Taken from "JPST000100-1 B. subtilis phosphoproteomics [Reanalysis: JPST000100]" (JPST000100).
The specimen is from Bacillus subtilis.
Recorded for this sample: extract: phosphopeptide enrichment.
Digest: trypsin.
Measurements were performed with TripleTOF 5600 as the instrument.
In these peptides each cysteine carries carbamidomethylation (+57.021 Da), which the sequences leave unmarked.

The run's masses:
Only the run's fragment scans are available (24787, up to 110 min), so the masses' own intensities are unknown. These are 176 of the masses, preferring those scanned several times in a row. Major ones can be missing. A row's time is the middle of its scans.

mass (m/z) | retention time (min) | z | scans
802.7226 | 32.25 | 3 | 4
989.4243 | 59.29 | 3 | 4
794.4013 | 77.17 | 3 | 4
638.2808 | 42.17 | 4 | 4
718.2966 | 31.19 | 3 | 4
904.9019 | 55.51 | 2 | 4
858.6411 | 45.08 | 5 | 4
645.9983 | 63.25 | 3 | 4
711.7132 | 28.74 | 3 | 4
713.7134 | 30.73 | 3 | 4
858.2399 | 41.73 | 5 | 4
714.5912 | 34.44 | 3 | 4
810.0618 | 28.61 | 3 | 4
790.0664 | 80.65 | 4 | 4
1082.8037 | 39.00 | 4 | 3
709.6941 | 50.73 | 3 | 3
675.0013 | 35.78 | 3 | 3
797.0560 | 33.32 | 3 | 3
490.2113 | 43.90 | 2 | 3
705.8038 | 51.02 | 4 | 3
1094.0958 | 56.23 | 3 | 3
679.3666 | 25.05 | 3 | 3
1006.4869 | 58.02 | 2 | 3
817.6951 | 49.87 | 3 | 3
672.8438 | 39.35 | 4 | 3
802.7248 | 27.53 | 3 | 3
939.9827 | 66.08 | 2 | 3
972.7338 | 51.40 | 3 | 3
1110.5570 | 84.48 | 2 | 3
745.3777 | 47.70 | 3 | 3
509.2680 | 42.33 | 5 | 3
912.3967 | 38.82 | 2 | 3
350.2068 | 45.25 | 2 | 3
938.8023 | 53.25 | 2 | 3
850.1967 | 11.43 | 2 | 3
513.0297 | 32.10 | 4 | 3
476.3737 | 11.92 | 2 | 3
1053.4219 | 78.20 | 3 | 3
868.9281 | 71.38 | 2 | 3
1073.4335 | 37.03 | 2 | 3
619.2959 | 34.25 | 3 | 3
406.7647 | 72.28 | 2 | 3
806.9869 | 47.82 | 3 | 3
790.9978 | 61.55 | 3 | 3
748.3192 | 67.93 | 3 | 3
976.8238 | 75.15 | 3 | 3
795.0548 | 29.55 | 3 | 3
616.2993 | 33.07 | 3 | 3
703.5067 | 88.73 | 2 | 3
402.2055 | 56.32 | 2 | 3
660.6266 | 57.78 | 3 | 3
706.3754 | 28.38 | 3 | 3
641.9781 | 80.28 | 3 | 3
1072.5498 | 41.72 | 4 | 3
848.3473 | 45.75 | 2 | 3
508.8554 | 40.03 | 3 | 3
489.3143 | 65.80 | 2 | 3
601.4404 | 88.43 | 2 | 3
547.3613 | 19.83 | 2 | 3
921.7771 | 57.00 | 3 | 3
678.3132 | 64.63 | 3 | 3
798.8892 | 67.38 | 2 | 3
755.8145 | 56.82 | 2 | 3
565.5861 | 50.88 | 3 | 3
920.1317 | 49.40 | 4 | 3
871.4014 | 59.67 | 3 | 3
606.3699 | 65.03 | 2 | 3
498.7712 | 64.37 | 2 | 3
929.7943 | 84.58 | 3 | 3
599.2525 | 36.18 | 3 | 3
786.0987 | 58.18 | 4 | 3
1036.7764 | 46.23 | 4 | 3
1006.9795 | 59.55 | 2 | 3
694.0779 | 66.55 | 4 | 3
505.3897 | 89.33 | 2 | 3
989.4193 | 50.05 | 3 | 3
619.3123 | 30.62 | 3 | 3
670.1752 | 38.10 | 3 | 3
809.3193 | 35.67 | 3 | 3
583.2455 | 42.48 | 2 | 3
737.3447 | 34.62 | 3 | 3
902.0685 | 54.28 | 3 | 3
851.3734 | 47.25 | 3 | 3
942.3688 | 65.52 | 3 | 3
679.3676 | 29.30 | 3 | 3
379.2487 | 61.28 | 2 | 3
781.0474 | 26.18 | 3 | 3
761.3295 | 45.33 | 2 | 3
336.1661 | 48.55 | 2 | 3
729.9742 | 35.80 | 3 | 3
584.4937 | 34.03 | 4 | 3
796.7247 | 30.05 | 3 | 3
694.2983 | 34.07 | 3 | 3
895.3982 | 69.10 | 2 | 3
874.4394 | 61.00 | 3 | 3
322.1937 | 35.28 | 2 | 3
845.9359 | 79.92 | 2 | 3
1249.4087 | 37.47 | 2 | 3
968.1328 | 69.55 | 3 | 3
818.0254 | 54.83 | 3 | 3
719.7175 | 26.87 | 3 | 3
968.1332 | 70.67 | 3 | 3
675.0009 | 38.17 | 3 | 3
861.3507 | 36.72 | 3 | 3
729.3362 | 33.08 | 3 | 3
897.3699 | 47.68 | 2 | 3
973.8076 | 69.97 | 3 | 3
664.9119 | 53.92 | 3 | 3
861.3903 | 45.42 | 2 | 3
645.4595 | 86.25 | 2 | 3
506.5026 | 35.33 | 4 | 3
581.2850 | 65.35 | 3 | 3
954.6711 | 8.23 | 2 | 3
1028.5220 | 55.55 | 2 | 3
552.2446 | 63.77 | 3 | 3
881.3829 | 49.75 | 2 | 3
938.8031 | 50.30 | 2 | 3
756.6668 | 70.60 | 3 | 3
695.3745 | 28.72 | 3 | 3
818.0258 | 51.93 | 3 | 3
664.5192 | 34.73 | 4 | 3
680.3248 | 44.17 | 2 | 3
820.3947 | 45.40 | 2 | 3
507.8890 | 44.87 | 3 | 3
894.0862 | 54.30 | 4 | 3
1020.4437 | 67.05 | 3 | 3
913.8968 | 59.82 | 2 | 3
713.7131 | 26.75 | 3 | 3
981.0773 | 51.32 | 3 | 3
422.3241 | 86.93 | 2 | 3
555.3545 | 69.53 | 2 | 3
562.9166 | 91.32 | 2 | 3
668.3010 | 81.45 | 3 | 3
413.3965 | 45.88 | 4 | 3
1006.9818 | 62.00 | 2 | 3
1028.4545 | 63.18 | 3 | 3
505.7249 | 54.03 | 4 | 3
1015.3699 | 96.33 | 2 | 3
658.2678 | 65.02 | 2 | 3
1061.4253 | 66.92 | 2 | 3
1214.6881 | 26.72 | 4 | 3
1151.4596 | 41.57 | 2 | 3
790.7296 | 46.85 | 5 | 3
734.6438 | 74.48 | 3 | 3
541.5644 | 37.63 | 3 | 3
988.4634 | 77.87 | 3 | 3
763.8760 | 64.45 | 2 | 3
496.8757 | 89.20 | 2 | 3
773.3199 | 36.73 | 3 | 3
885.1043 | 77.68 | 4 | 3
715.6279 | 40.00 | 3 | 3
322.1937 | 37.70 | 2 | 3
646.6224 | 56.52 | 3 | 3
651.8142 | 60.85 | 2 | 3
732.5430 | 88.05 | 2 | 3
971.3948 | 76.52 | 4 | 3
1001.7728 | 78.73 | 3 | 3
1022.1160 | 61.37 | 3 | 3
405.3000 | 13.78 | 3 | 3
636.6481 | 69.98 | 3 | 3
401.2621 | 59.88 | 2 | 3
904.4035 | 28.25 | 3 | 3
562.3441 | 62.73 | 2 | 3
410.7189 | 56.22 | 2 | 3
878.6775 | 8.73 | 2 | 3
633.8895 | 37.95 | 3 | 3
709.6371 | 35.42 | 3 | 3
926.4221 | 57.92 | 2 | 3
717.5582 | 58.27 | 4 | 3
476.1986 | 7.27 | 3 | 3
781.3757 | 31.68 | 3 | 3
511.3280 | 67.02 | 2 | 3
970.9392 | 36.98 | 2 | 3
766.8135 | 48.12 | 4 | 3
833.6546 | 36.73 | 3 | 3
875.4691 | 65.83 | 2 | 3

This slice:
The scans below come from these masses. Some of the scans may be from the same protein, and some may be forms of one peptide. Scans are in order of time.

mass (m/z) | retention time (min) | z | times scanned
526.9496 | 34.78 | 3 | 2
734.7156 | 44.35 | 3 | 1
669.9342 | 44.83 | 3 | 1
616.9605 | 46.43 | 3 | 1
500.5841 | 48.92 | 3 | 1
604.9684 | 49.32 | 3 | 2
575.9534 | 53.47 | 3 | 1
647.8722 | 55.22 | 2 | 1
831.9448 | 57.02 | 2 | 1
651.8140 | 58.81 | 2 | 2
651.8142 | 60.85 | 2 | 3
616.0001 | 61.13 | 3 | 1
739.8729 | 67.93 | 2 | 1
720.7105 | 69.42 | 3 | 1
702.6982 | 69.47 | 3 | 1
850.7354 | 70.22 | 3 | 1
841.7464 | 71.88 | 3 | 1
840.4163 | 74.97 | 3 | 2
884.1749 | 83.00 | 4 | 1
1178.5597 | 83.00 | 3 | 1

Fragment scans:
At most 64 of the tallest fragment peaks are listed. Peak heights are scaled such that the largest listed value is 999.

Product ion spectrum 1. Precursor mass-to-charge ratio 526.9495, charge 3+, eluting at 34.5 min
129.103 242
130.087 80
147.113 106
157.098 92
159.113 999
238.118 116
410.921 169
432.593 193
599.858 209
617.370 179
Call: KQNGGVSSARNYGLK
Confidence in the match: 60%
Runners-up: none of these (40%)
Fragment ions: 129.10 -> y1-H2O, 130.09 -> y1-NH3, 147.11 -> y1, 157.10 -> GV internal, 159.11 -> y3++

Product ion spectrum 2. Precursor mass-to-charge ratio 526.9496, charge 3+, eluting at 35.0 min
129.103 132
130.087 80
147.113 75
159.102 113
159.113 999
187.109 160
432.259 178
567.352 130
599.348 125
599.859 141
Call: KQNGGVSSARNYGLK
Confidence in the match: 60%
Runners-up: none of these (40%)
Fragment ions: 129.10 -> y1-H2O, 130.09 -> y1-NH3, 147.11 -> y1, 159.11 -> y3++, 187.11 -> VS internal

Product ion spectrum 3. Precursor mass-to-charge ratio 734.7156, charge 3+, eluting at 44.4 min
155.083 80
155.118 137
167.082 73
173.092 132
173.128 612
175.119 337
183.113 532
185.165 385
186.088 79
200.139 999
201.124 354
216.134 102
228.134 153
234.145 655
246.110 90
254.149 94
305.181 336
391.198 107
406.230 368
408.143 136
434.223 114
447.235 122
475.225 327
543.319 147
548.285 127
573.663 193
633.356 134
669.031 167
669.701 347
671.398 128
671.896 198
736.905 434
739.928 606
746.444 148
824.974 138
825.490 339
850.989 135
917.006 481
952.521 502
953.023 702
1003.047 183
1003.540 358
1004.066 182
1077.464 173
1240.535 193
Call: VTADS[Phospho]GIHARPATVLVQTASK
Confidence in the match: 99%
Runners-up: -
Fragment ions: 155.08 -> TA-H2O internal, 173.09 -> TA internal, 173.13 -> a2, 183.11 -> b2-H2O, 200.14 -> VQ-CO internal, 201.12 -> b2, 216.13 -> y2-H2O, 228.13 -> VQ internal, 234.15 -> y2, 254.15 -> b3-H2O, 305.18 -> y3, 406.23 -> y4, 633.36 -> y6, 671.40 -> y13++, 671.90 -> y13++ isotope, 739.93 -> y14++, 746.44 -> y7, 824.97 -> y16++, 917.01 -> y18-H3PO4++, 952.52 -> y19-H3PO4++, 953.02 -> y19-H3PO4++ isotope, 1003.05 -> y20-H3PO4++, 1003.54 -> y20-H3PO4++ isotope

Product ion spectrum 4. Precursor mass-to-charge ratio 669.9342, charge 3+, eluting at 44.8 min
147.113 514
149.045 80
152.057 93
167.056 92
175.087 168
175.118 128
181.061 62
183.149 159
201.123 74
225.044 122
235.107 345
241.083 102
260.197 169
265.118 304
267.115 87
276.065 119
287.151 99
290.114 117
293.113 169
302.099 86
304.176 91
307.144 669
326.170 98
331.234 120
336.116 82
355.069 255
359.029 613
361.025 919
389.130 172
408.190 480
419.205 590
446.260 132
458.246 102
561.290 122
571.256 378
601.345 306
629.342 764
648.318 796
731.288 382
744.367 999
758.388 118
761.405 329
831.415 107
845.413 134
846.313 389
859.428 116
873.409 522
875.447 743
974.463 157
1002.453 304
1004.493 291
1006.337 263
Call: DFRPIDEECDCYTCK
Confidence in the match: 99%
Runners-up: -
Fragment ions: 147.11 -> y1, 235.11 -> a2, 265.12 -> YT internal, 276.07 -> CD internal, 290.11 -> y2-NH3, 304.18 -> FR internal, 307.14 -> y2, 326.17 -> PID internal, 408.19 -> y3, 419.21 -> b3, 571.26 -> y4, 601.35 -> a5, 629.34 -> b5, 731.29 -> y5, 744.37 -> b6, 845.41 -> a7, 846.31 -> y6, 873.41 -> b7, 974.46 -> a8, 1002.45 -> b8, 1006.34 -> y7

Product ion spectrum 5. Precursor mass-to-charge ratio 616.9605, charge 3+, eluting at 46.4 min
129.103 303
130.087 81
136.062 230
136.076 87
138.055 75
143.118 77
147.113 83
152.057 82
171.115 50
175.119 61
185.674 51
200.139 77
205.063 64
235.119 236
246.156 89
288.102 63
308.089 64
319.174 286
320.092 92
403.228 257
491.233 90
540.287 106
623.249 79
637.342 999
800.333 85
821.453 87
Call: M[Oxidation]S[Phospho]ATNIGSGIAIPHANAK
Confidence in the match: 45%
Runners-up: M[Oxidation]SATNIGS[Phospho]GIAIPHANAK (30%); M[Oxidation]SAT[Phospho]NIGSGIAIPHANAK (15%)
The peaks do not settle the modification site.
Fragment ions (top candidate): 129.10 -> y1-H2O, 130.09 -> y1-NH3, 147.11 -> y1, 200.14 -> y2-H2O, 235.12 -> PH internal, 288.10 -> b3-H3PO4, 319.17 -> y6++, 403.23 -> y4, 491.23 -> PHANA internal, 540.29 -> y5, 637.34 -> y6, 821.45 -> y8

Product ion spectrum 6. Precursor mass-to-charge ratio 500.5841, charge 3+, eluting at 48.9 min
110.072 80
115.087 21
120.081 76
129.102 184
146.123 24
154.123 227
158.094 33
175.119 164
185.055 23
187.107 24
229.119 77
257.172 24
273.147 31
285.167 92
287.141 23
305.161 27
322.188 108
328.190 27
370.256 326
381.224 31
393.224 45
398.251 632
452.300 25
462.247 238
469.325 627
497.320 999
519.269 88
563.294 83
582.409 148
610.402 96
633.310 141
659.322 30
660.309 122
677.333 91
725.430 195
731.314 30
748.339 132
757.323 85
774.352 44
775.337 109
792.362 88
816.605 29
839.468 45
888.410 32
Call: RGAIVIDNTS[Phospho]AFR
Confidence in the match: 95%
Runners-up: RGAIVIDNT[Phospho]SAFR (5%)
The peaks do not settle the modification site.
Fragment ions (top candidate): 120.08 -> F immonium, 158.09 -> y1-NH3, 175.12 -> y1, 229.12 -> ID internal, 257.17 -> a3, 285.17 -> b3, 305.16 -> y2-NH3, 322.19 -> y2, 370.26 -> a4, 381.22 -> b4-NH3, 393.22 -> y3, 398.25 -> b4, 462.25 -> y4-H3PO4, 469.33 -> a5, 497.32 -> b5, 563.29 -> y5-H3PO4, 582.41 -> a6, 610.40 -> b6, 677.33 -> y6-H3PO4, 725.43 -> b7, 792.36 -> y7-H3PO4, 839.47 -> b8

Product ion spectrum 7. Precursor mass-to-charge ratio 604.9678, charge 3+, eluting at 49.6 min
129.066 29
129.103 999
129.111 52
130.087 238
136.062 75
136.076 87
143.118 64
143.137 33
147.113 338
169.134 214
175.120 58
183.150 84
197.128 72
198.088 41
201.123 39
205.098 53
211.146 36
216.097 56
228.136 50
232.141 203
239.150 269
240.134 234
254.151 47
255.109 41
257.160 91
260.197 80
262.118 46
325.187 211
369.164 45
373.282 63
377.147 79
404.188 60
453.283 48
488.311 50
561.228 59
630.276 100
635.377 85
Call: KQPVQSNT[Phospho]TNFDILK
Confidence in the match: 40%
Runners-up: KQPVQSNTT[Phospho]NFDILK (35%); KQPVQS[Phospho]NTTNFDILK (25%)
The peaks do not settle the modification site.
Fragment ions (top candidate): 129.10 -> y1-H2O, 130.09 -> y1-NH3, 147.11 -> y1, 239.15 -> b2-H2O, 240.13 -> b2-NH3, 257.16 -> b2, 260.20 -> y2, 325.19 -> QPV internal, 373.28 -> y3, 377.15 -> NFD internal, 453.28 -> b4, 488.31 -> y4, 635.38 -> y5

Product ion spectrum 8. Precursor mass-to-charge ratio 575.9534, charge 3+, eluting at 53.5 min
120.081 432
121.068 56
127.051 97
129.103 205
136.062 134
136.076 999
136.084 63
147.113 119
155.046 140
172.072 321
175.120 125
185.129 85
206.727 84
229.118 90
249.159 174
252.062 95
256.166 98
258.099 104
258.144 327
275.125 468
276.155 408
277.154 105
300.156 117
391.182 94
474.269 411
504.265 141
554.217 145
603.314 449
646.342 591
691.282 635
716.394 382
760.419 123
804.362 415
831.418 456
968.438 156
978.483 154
Call: HHSDVDIYIAALDEK
Confidence in the match: 99%
Runners-up: -
Fragment ions: 129.10 -> y1-H2O, 136.08 -> Y immonium, 147.11 -> y1, 185.13 -> IA internal, 229.12 -> DI internal, 249.16 -> IY-CO internal, 256.17 -> IAA internal, 258.14 -> y2-H2O, 275.13 -> b2, 276.16 -> y2, 277.15 -> IY internal, 300.16 -> ALD internal, 391.18 -> y3, 504.27 -> y4, 646.34 -> y6, 691.28 -> b6, 804.36 -> b7

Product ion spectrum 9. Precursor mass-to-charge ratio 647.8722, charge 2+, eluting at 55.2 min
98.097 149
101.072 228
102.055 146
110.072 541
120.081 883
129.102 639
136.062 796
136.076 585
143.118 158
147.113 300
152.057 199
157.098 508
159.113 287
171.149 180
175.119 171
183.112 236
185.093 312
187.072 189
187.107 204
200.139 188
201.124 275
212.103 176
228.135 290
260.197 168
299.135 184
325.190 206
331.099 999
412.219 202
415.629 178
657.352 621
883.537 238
Call: SPNILLPDANLK
Confidence in the match: 99%
Runners-up: -
Fragment ions: 129.10 -> y1-H2O, 147.11 -> y1, 157.10 -> a2, 185.09 -> b2, 260.20 -> y2, 299.14 -> b3, 325.19 -> PNI internal, 412.22 -> b4, 657.35 -> y6, 883.54 -> y8

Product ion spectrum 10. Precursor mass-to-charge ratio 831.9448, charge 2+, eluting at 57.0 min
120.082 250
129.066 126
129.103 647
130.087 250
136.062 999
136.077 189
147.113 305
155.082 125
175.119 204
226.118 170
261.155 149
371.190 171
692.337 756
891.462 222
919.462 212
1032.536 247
Call: RSGLYDQVIEQLNK
Confidence in the match: 90%
Runners-up: -
Fragment ions: 129.10 -> y1-H2O, 130.09 -> y1-NH3, 136.08 -> Y immonium, 147.11 -> y1, 261.16 -> y2, 371.19 -> IEQ internal, 692.34 -> b6, 891.46 -> a8, 919.46 -> b8, 1032.54 -> b9

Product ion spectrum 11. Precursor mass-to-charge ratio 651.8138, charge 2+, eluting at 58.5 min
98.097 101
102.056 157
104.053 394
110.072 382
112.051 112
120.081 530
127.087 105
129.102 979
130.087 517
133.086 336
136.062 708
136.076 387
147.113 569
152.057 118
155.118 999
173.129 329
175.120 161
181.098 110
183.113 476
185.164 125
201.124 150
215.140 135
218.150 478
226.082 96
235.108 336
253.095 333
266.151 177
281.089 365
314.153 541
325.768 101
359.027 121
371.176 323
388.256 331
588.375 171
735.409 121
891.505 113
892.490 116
Call: S[Phospho]IMGVM[Oxidation]SLGIAK
Confidence in the match: 99%
Runners-up: -
Fragment ions: 104.05 -> M immonium, 129.10 -> y1-H2O, 130.09 -> y1-NH3, 147.11 -> y1, 183.11 -> b2-H3PO4, 201.12 -> y2-NH3, 218.15 -> y2, 253.10 -> a2, 281.09 -> b2, 314.15 -> b3-H3PO4, 371.18 -> b4-H3PO4, 388.26 -> y4, 588.38 -> y6, 735.41 -> y7, 891.51 -> y9

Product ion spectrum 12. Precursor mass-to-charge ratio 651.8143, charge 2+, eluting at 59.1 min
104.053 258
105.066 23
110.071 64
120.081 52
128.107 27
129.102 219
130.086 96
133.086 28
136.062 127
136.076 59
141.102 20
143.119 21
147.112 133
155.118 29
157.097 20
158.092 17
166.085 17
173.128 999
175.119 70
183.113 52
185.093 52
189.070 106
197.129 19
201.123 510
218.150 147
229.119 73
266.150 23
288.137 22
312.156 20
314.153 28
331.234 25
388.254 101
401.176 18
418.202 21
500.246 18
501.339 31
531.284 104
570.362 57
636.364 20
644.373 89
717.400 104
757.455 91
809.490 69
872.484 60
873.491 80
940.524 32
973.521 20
Same precursor as scan 11. A modification may sit on another residue here, which would move the fragments between the two sites. Recurring here: scan 11's y1, y2 and y4.
Call: SIMGVM[Oxidation]S[Phospho]LGIAK
Confidence in the match: 99%
Runners-up: -
Fragment ions: 104.05 -> M immonium, 129.10 -> y1-H2O, 130.09 -> y1-NH3, 147.11 -> y1, 157.10 -> GV internal, 173.13 -> a2, 183.11 -> b2-H2O, 189.07 -> MG internal, 201.12 -> b2, 218.15 -> y2, 288.14 -> MGV internal, 314.15 -> b3-H2O, 331.23 -> y3, 388.25 -> y4, 501.34 -> y5, 570.36 -> y6-H3PO4, 717.40 -> y7-H3PO4, 873.49 -> y9-H3PO4
Probable second peptide in the scan: DLTTDLIINER (2+, m/z 651.85): 175.12 -> y1, 229.12 -> b2, 418.20 -> y3, 531.28 -> y4, 644.37 -> y5, 757.46 -> y6, 872.48 -> y7

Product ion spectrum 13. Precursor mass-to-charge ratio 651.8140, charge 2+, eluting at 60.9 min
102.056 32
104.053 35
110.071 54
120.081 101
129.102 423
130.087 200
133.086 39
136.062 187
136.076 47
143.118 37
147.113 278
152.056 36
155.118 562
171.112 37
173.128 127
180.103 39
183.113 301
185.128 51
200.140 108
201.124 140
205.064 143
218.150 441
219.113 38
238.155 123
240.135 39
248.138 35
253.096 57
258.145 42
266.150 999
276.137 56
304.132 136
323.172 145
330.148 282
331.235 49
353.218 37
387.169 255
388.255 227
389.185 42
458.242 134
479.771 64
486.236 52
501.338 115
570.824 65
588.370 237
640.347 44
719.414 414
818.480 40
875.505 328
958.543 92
Same precursor as scan 11, but 2 min later. A modification may sit on another residue here, which would move the fragments between the two sites. Recurring here: that scan's y1, y2, y4 and y6.
Call: S[Phospho]IM[Oxidation]GVMSLGIAK
Confidence in the match: 99%
Runners-up: -
Fragment ions: 104.05 -> M immonium, 129.10 -> y1-H2O, 130.09 -> y1-NH3, 143.12 -> LG-CO internal, 147.11 -> y1, 171.11 -> LG internal, 183.11 -> b2-H3PO4, 185.13 -> IA internal, 200.14 -> y2-H2O, 201.12 -> y2-NH3, 205.06 -> M[Oxidation]G internal, 218.15 -> y2, 240.14 -> SLG-H2O internal, 253.10 -> a2, 258.15 -> SLG internal, 304.13 -> M[Oxidation]GV internal, 330.15 -> b3-H3PO4, 331.24 -> y3, 387.17 -> b4-H3PO4, 388.26 -> y4, 389.19 -> MSLG internal, 486.24 -> b5-H3PO4, 501.34 -> y5, 588.37 -> y6, 719.41 -> y7, 818.48 -> y8, 875.51 -> y9, 958.54 -> y10-CH4SO

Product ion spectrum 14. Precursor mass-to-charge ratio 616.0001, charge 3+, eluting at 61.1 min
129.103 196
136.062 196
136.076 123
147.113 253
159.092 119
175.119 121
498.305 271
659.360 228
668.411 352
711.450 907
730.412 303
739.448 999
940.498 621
Call: RLLDLGAPS[Phospho]IIVQNEK
Confidence in the match: 90%
Runners-up: -
Fragment ions: 129.10 -> y1-H2O, 147.11 -> y1, 498.31 -> b4, 668.41 -> b6, 711.45 -> a7, 730.41 -> y6, 739.45 -> b7

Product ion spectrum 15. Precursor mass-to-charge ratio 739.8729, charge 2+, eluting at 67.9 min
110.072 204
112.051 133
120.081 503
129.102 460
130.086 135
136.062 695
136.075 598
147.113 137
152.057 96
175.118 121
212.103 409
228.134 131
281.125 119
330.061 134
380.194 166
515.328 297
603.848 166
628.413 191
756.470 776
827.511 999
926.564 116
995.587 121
Call: SSPNS[Phospho]VAGALAGVLR
Confidence in the match: 95%
Runners-up: -
Fragment ions: 175.12 -> y1, 212.10 -> PN internal, 228.13 -> VAG internal, 515.33 -> y5, 603.85 -> y13-H3PO4++, 628.41 -> y6, 756.47 -> y8, 827.51 -> y9, 995.59 -> y11-H3PO4

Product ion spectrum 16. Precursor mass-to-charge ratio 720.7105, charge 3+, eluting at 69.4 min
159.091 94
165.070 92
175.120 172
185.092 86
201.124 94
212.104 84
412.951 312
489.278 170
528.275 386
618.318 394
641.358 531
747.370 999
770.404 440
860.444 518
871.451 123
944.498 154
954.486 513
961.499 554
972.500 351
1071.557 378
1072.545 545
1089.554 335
Call: RIEEIETTVQTIEENISR
Confidence in the match: 99%
Runners-up: -
Fragment ions: 175.12 -> y1, 201.12 -> TV internal, 489.28 -> y4, 528.28 -> b4, 618.32 -> y5, 641.36 -> b5, 747.37 -> y6, 770.40 -> b6, 860.44 -> y7, 871.45 -> b7, 954.49 -> b8-H2O, 961.50 -> y8, 972.50 -> b8, 1071.56 -> b9, 1072.55 -> y9-NH3, 1089.55 -> y9

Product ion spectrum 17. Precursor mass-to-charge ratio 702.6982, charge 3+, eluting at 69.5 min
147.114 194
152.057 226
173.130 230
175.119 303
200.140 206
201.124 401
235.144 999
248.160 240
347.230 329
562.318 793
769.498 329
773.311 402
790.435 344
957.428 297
Call: VYEDEHVLAFLDISQVTK
Confidence in the match: 90%
Runners-up: -
Fragment ions: 147.11 -> y1, 173.13 -> IS-CO internal, 201.12 -> IS internal, 235.14 -> a2, 248.16 -> y2, 347.23 -> y3, 562.32 -> y5, 773.31 -> b6, 790.44 -> y7

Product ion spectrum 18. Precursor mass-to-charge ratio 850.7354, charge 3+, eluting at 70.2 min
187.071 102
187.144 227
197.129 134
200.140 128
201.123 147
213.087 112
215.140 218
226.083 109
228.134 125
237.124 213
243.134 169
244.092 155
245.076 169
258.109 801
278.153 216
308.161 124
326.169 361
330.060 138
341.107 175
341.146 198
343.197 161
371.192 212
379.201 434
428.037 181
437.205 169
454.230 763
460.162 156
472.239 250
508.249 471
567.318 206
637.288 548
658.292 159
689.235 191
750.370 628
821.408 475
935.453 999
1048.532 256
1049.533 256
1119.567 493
Call: GAEITISASGADENDALNALEETMK
Confidence in the match: 99%
Runners-up: -
Fragment ions: 187.07 -> AD internal, 187.14 -> IT-CO internal, 197.13 -> IT-H2O internal, 200.14 -> LN-CO internal, 201.12 -> IS internal, 215.14 -> IT internal, 226.08 -> EN-H2O internal, 228.13 -> LN internal, 243.13 -> EI internal, 244.09 -> EN internal, 245.08 -> DE internal, 258.11 -> b3, 278.15 -> y2, 343.20 -> a4, 371.19 -> b4, 379.20 -> y3, 454.23 -> b5-H2O, 472.24 -> b5, 508.25 -> y4, 567.32 -> b6-H2O, 637.29 -> y5, 750.37 -> y6, 821.41 -> y7, 935.45 -> y8, 1048.53 -> y9, 1049.53 -> y9 isotope, 1119.57 -> y10

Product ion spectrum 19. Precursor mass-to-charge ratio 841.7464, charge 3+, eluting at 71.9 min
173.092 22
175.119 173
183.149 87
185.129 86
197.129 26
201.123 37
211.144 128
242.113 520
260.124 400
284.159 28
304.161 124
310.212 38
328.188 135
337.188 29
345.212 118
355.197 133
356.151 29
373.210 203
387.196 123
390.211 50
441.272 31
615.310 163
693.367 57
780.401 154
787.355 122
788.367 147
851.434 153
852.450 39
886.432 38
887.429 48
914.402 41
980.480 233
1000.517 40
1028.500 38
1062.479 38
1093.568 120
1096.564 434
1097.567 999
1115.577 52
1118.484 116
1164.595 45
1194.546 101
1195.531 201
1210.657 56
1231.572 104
Call: GGTEVHFGEFGIQALEASW[Trp->Kynurenin]ITNR
Confidence in the match: 85%
Runners-up: none of these (15%)
Fragment ions: 175.12 -> y1, 390.21 -> y3, 693.37 -> y5, 780.40 -> y6, 851.43 -> y7, 914.40 -> b9, 980.48 -> y8, 1093.57 -> y9, 1118.48 -> b11, 1164.60 -> y10, 1231.57 -> b12

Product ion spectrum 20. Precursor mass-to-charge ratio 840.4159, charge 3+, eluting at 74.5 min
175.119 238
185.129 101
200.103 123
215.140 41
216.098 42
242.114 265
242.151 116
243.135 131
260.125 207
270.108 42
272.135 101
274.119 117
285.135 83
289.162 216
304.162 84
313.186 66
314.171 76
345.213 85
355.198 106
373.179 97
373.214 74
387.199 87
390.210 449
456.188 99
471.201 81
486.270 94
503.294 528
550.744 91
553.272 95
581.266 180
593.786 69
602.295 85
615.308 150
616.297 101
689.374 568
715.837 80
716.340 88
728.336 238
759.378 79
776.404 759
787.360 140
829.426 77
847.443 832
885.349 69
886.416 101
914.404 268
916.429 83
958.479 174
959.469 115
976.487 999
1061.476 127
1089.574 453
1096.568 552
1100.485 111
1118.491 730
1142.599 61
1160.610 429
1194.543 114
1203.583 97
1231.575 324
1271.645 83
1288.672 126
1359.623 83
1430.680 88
Relative to scan 19, the neutral mass is about 3.99 Da lighter. Shared peaks include that scan's b9, b11, b12, y1 and y3. Shifted by that mass: scan 19's y5 to 689.37, y6 to 776.40, y7 to 847.44, y8 to 976.49, y9 to 1089.57.
Call: GGTEVHFGEFGIQALEASWITNR
Confidence in the match: 99%
Runners-up: -
Fragment ions: 175.12 -> y1, 185.13 -> AL internal, 200.10 -> QA internal, 215.14 -> IT internal, 216.10 -> b3, 242.15 -> IQ internal, 243.14 -> LE internal, 272.14 -> y2-NH3, 274.12 -> SW internal, 285.14 -> HF internal, 289.16 -> y2, 313.19 -> IQA internal, 314.17 -> ALE internal, 373.18 -> y3-NH3, 390.21 -> y3, 471.20 -> HFGE internal, 486.27 -> y4-NH3, 503.29 -> y4, 550.74 -> b11-H2O++, 553.27 -> a6, 581.27 -> b6, 616.30 -> b12++, 689.37 -> y5, 715.84 -> b14++, 716.34 -> b14++ isotope, 728.34 -> b7, 759.38 -> y6-NH3, 776.40 -> y6, 829.43 -> y7-H2O, 847.44 -> y7, 914.40 -> b9, 958.48 -> y8-H2O, 959.47 -> y8-NH3, 976.49 -> y8, 1061.48 -> b10, 1089.57 -> y9, 1100.49 -> b11-H2O, 1118.49 -> b11, 1142.60 -> y10-H2O, 1160.61 -> y10, 1203.58 -> a12, 1231.58 -> b12, 1271.65 -> y11-NH3, 1288.67 -> y11, 1359.62 -> b13, 1430.68 -> b14

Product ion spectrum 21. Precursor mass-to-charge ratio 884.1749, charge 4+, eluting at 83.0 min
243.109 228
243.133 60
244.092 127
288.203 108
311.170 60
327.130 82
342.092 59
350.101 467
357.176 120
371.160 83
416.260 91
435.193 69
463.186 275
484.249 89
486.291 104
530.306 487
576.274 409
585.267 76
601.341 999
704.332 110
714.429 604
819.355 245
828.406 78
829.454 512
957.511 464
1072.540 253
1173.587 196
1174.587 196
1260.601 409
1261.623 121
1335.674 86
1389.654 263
Call: M[Oxidation]SDLLQDVNQQLDQTANTLESTDQDIANQIR
Confidence in the match: 99%
Runners-up: -
Fragment ions: 243.11 -> NQ internal, 243.13 -> LE internal, 244.09 -> QD internal, 288.20 -> y2, 350.10 -> b3, 357.18 -> LQD internal, 416.26 -> y3, 435.19 -> a4, 463.19 -> b4, 484.25 -> NQQL internal, 530.31 -> y4, 576.27 -> b5, 601.34 -> y5, 704.33 -> b6, 714.43 -> y6, 819.36 -> b7, 829.45 -> y7, 957.51 -> y8, 1072.54 -> y9, 1173.59 -> y10, 1174.59 -> y10 isotope, 1260.60 -> y11, 1389.65 -> y12

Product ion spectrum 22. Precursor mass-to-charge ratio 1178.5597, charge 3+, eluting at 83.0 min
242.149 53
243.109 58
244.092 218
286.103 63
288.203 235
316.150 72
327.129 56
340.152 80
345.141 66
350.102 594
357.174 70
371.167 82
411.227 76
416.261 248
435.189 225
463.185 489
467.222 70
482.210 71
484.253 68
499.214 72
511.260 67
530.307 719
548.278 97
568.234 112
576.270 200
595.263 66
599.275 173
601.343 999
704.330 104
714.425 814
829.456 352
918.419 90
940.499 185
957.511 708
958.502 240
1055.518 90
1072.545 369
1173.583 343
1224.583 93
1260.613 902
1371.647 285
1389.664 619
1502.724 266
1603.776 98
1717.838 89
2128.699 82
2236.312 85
Same neutral mass as scan 21, in a different charge state and at about the same time. The peaks in common include that scan's y5, y6, y7, y8, y9, y10, y11 and y12.
Call: M[Oxidation]SDLLQDVNQQLDQTANTLESTDQDIANQIR
Confidence in the match: 99%
Runners-up: -
Fragment ions: 242.15 -> LQ internal, 243.11 -> NQ internal, 244.09 -> QD internal, 286.10 -> b3-CH4SO, 288.20 -> y2, 316.15 -> SDL internal, 327.13 -> DQT-H2O internal, 345.14 -> DQT internal, 350.10 -> b3, 357.17 -> LQD internal, 371.17 -> NQQ internal, 416.26 -> y3, 435.19 -> a4, 463.19 -> b4, 484.25 -> NQQL internal, 530.31 -> y4, 548.28 -> a5, 576.27 -> b5, 601.34 -> y5, 704.33 -> b6, 714.43 -> y6, 829.46 -> y7, 918.42 -> b8, 957.51 -> y8, 1055.52 -> y9-NH3, 1072.55 -> y9, 1173.58 -> y10, 1224.58 -> b11-CH4SO, 1260.61 -> y11, 1371.65 -> y12-H2O, 1389.66 -> y12, 1502.72 -> y13, 1603.78 -> y14, 1717.84 -> y15

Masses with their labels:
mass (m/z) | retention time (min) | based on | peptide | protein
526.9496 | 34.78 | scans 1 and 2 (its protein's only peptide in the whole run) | KQNGGVSSARNYGLK (uncertain) | ggaB, if the peptide is right (rests on one peptide)
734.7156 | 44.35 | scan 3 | VTADS[Phospho]GIHARPATVLVQTASK | ptsH
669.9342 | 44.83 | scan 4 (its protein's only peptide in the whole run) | DFRPIDEECDCYTCK | tgt (rests on one peptide)
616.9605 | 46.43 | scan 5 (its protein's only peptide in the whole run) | M[Oxidation]S[Phospho]ATNIGSGIAIPHANAK (site uncertain) | manR (rests on one peptide)
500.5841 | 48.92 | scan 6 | RGAIVIDNTS[Phospho]AFR (site uncertain) | asd
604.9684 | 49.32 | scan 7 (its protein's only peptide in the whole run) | KQPVQSNT[Phospho]TNFDILK (site uncertain) | gpsB (rests on one peptide)
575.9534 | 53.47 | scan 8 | HHSDVDIYIAALDEK | upp
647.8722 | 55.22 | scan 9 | SPNILLPDANLK | dhaS
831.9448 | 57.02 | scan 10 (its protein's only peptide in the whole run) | RSGLYDQVIEQLNK | yugJ (rests on one peptide)
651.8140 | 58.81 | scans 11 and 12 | SIMGVM[Oxidation]S[Phospho]LGIAK | ptsH
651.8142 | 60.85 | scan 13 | S[Phospho]IM[Oxidation]GVMSLGIAK | ptsH
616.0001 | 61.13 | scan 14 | RLLDLGAPS[Phospho]IIVQNEK | rpoC
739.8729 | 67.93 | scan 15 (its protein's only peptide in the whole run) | SSPNS[Phospho]VAGALAGVLR | spoVS (rests on one peptide)
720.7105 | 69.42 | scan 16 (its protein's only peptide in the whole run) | RIEEIETTVQTIEENISR | ydiF (rests on one peptide)
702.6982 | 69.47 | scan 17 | VYEDEHVLAFLDISQVTK | hit
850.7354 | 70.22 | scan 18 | GAEITISASGADENDALNALEETMK | ptsH
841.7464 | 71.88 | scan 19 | GGTEVHFGEFGIQALEASW[Trp->Kynurenin]ITNR | rplP
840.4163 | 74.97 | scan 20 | GGTEVHFGEFGIQALEASWITNR | rplP
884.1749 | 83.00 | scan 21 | M[Oxidation]SDLLQDVNQQLDQTANTLESTDQDIANQIR | yukE
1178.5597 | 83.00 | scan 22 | M[Oxidation]SDLLQDVNQQLDQTANTLESTDQDIANQIR | yukE

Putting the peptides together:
- Scans 3, 11, 12, 13 and 18: 3 peptides of Phosphocarrier protein HPr (ptsH, P08877). These scans cover residues 8-28 and 46-82 of its 88 residues.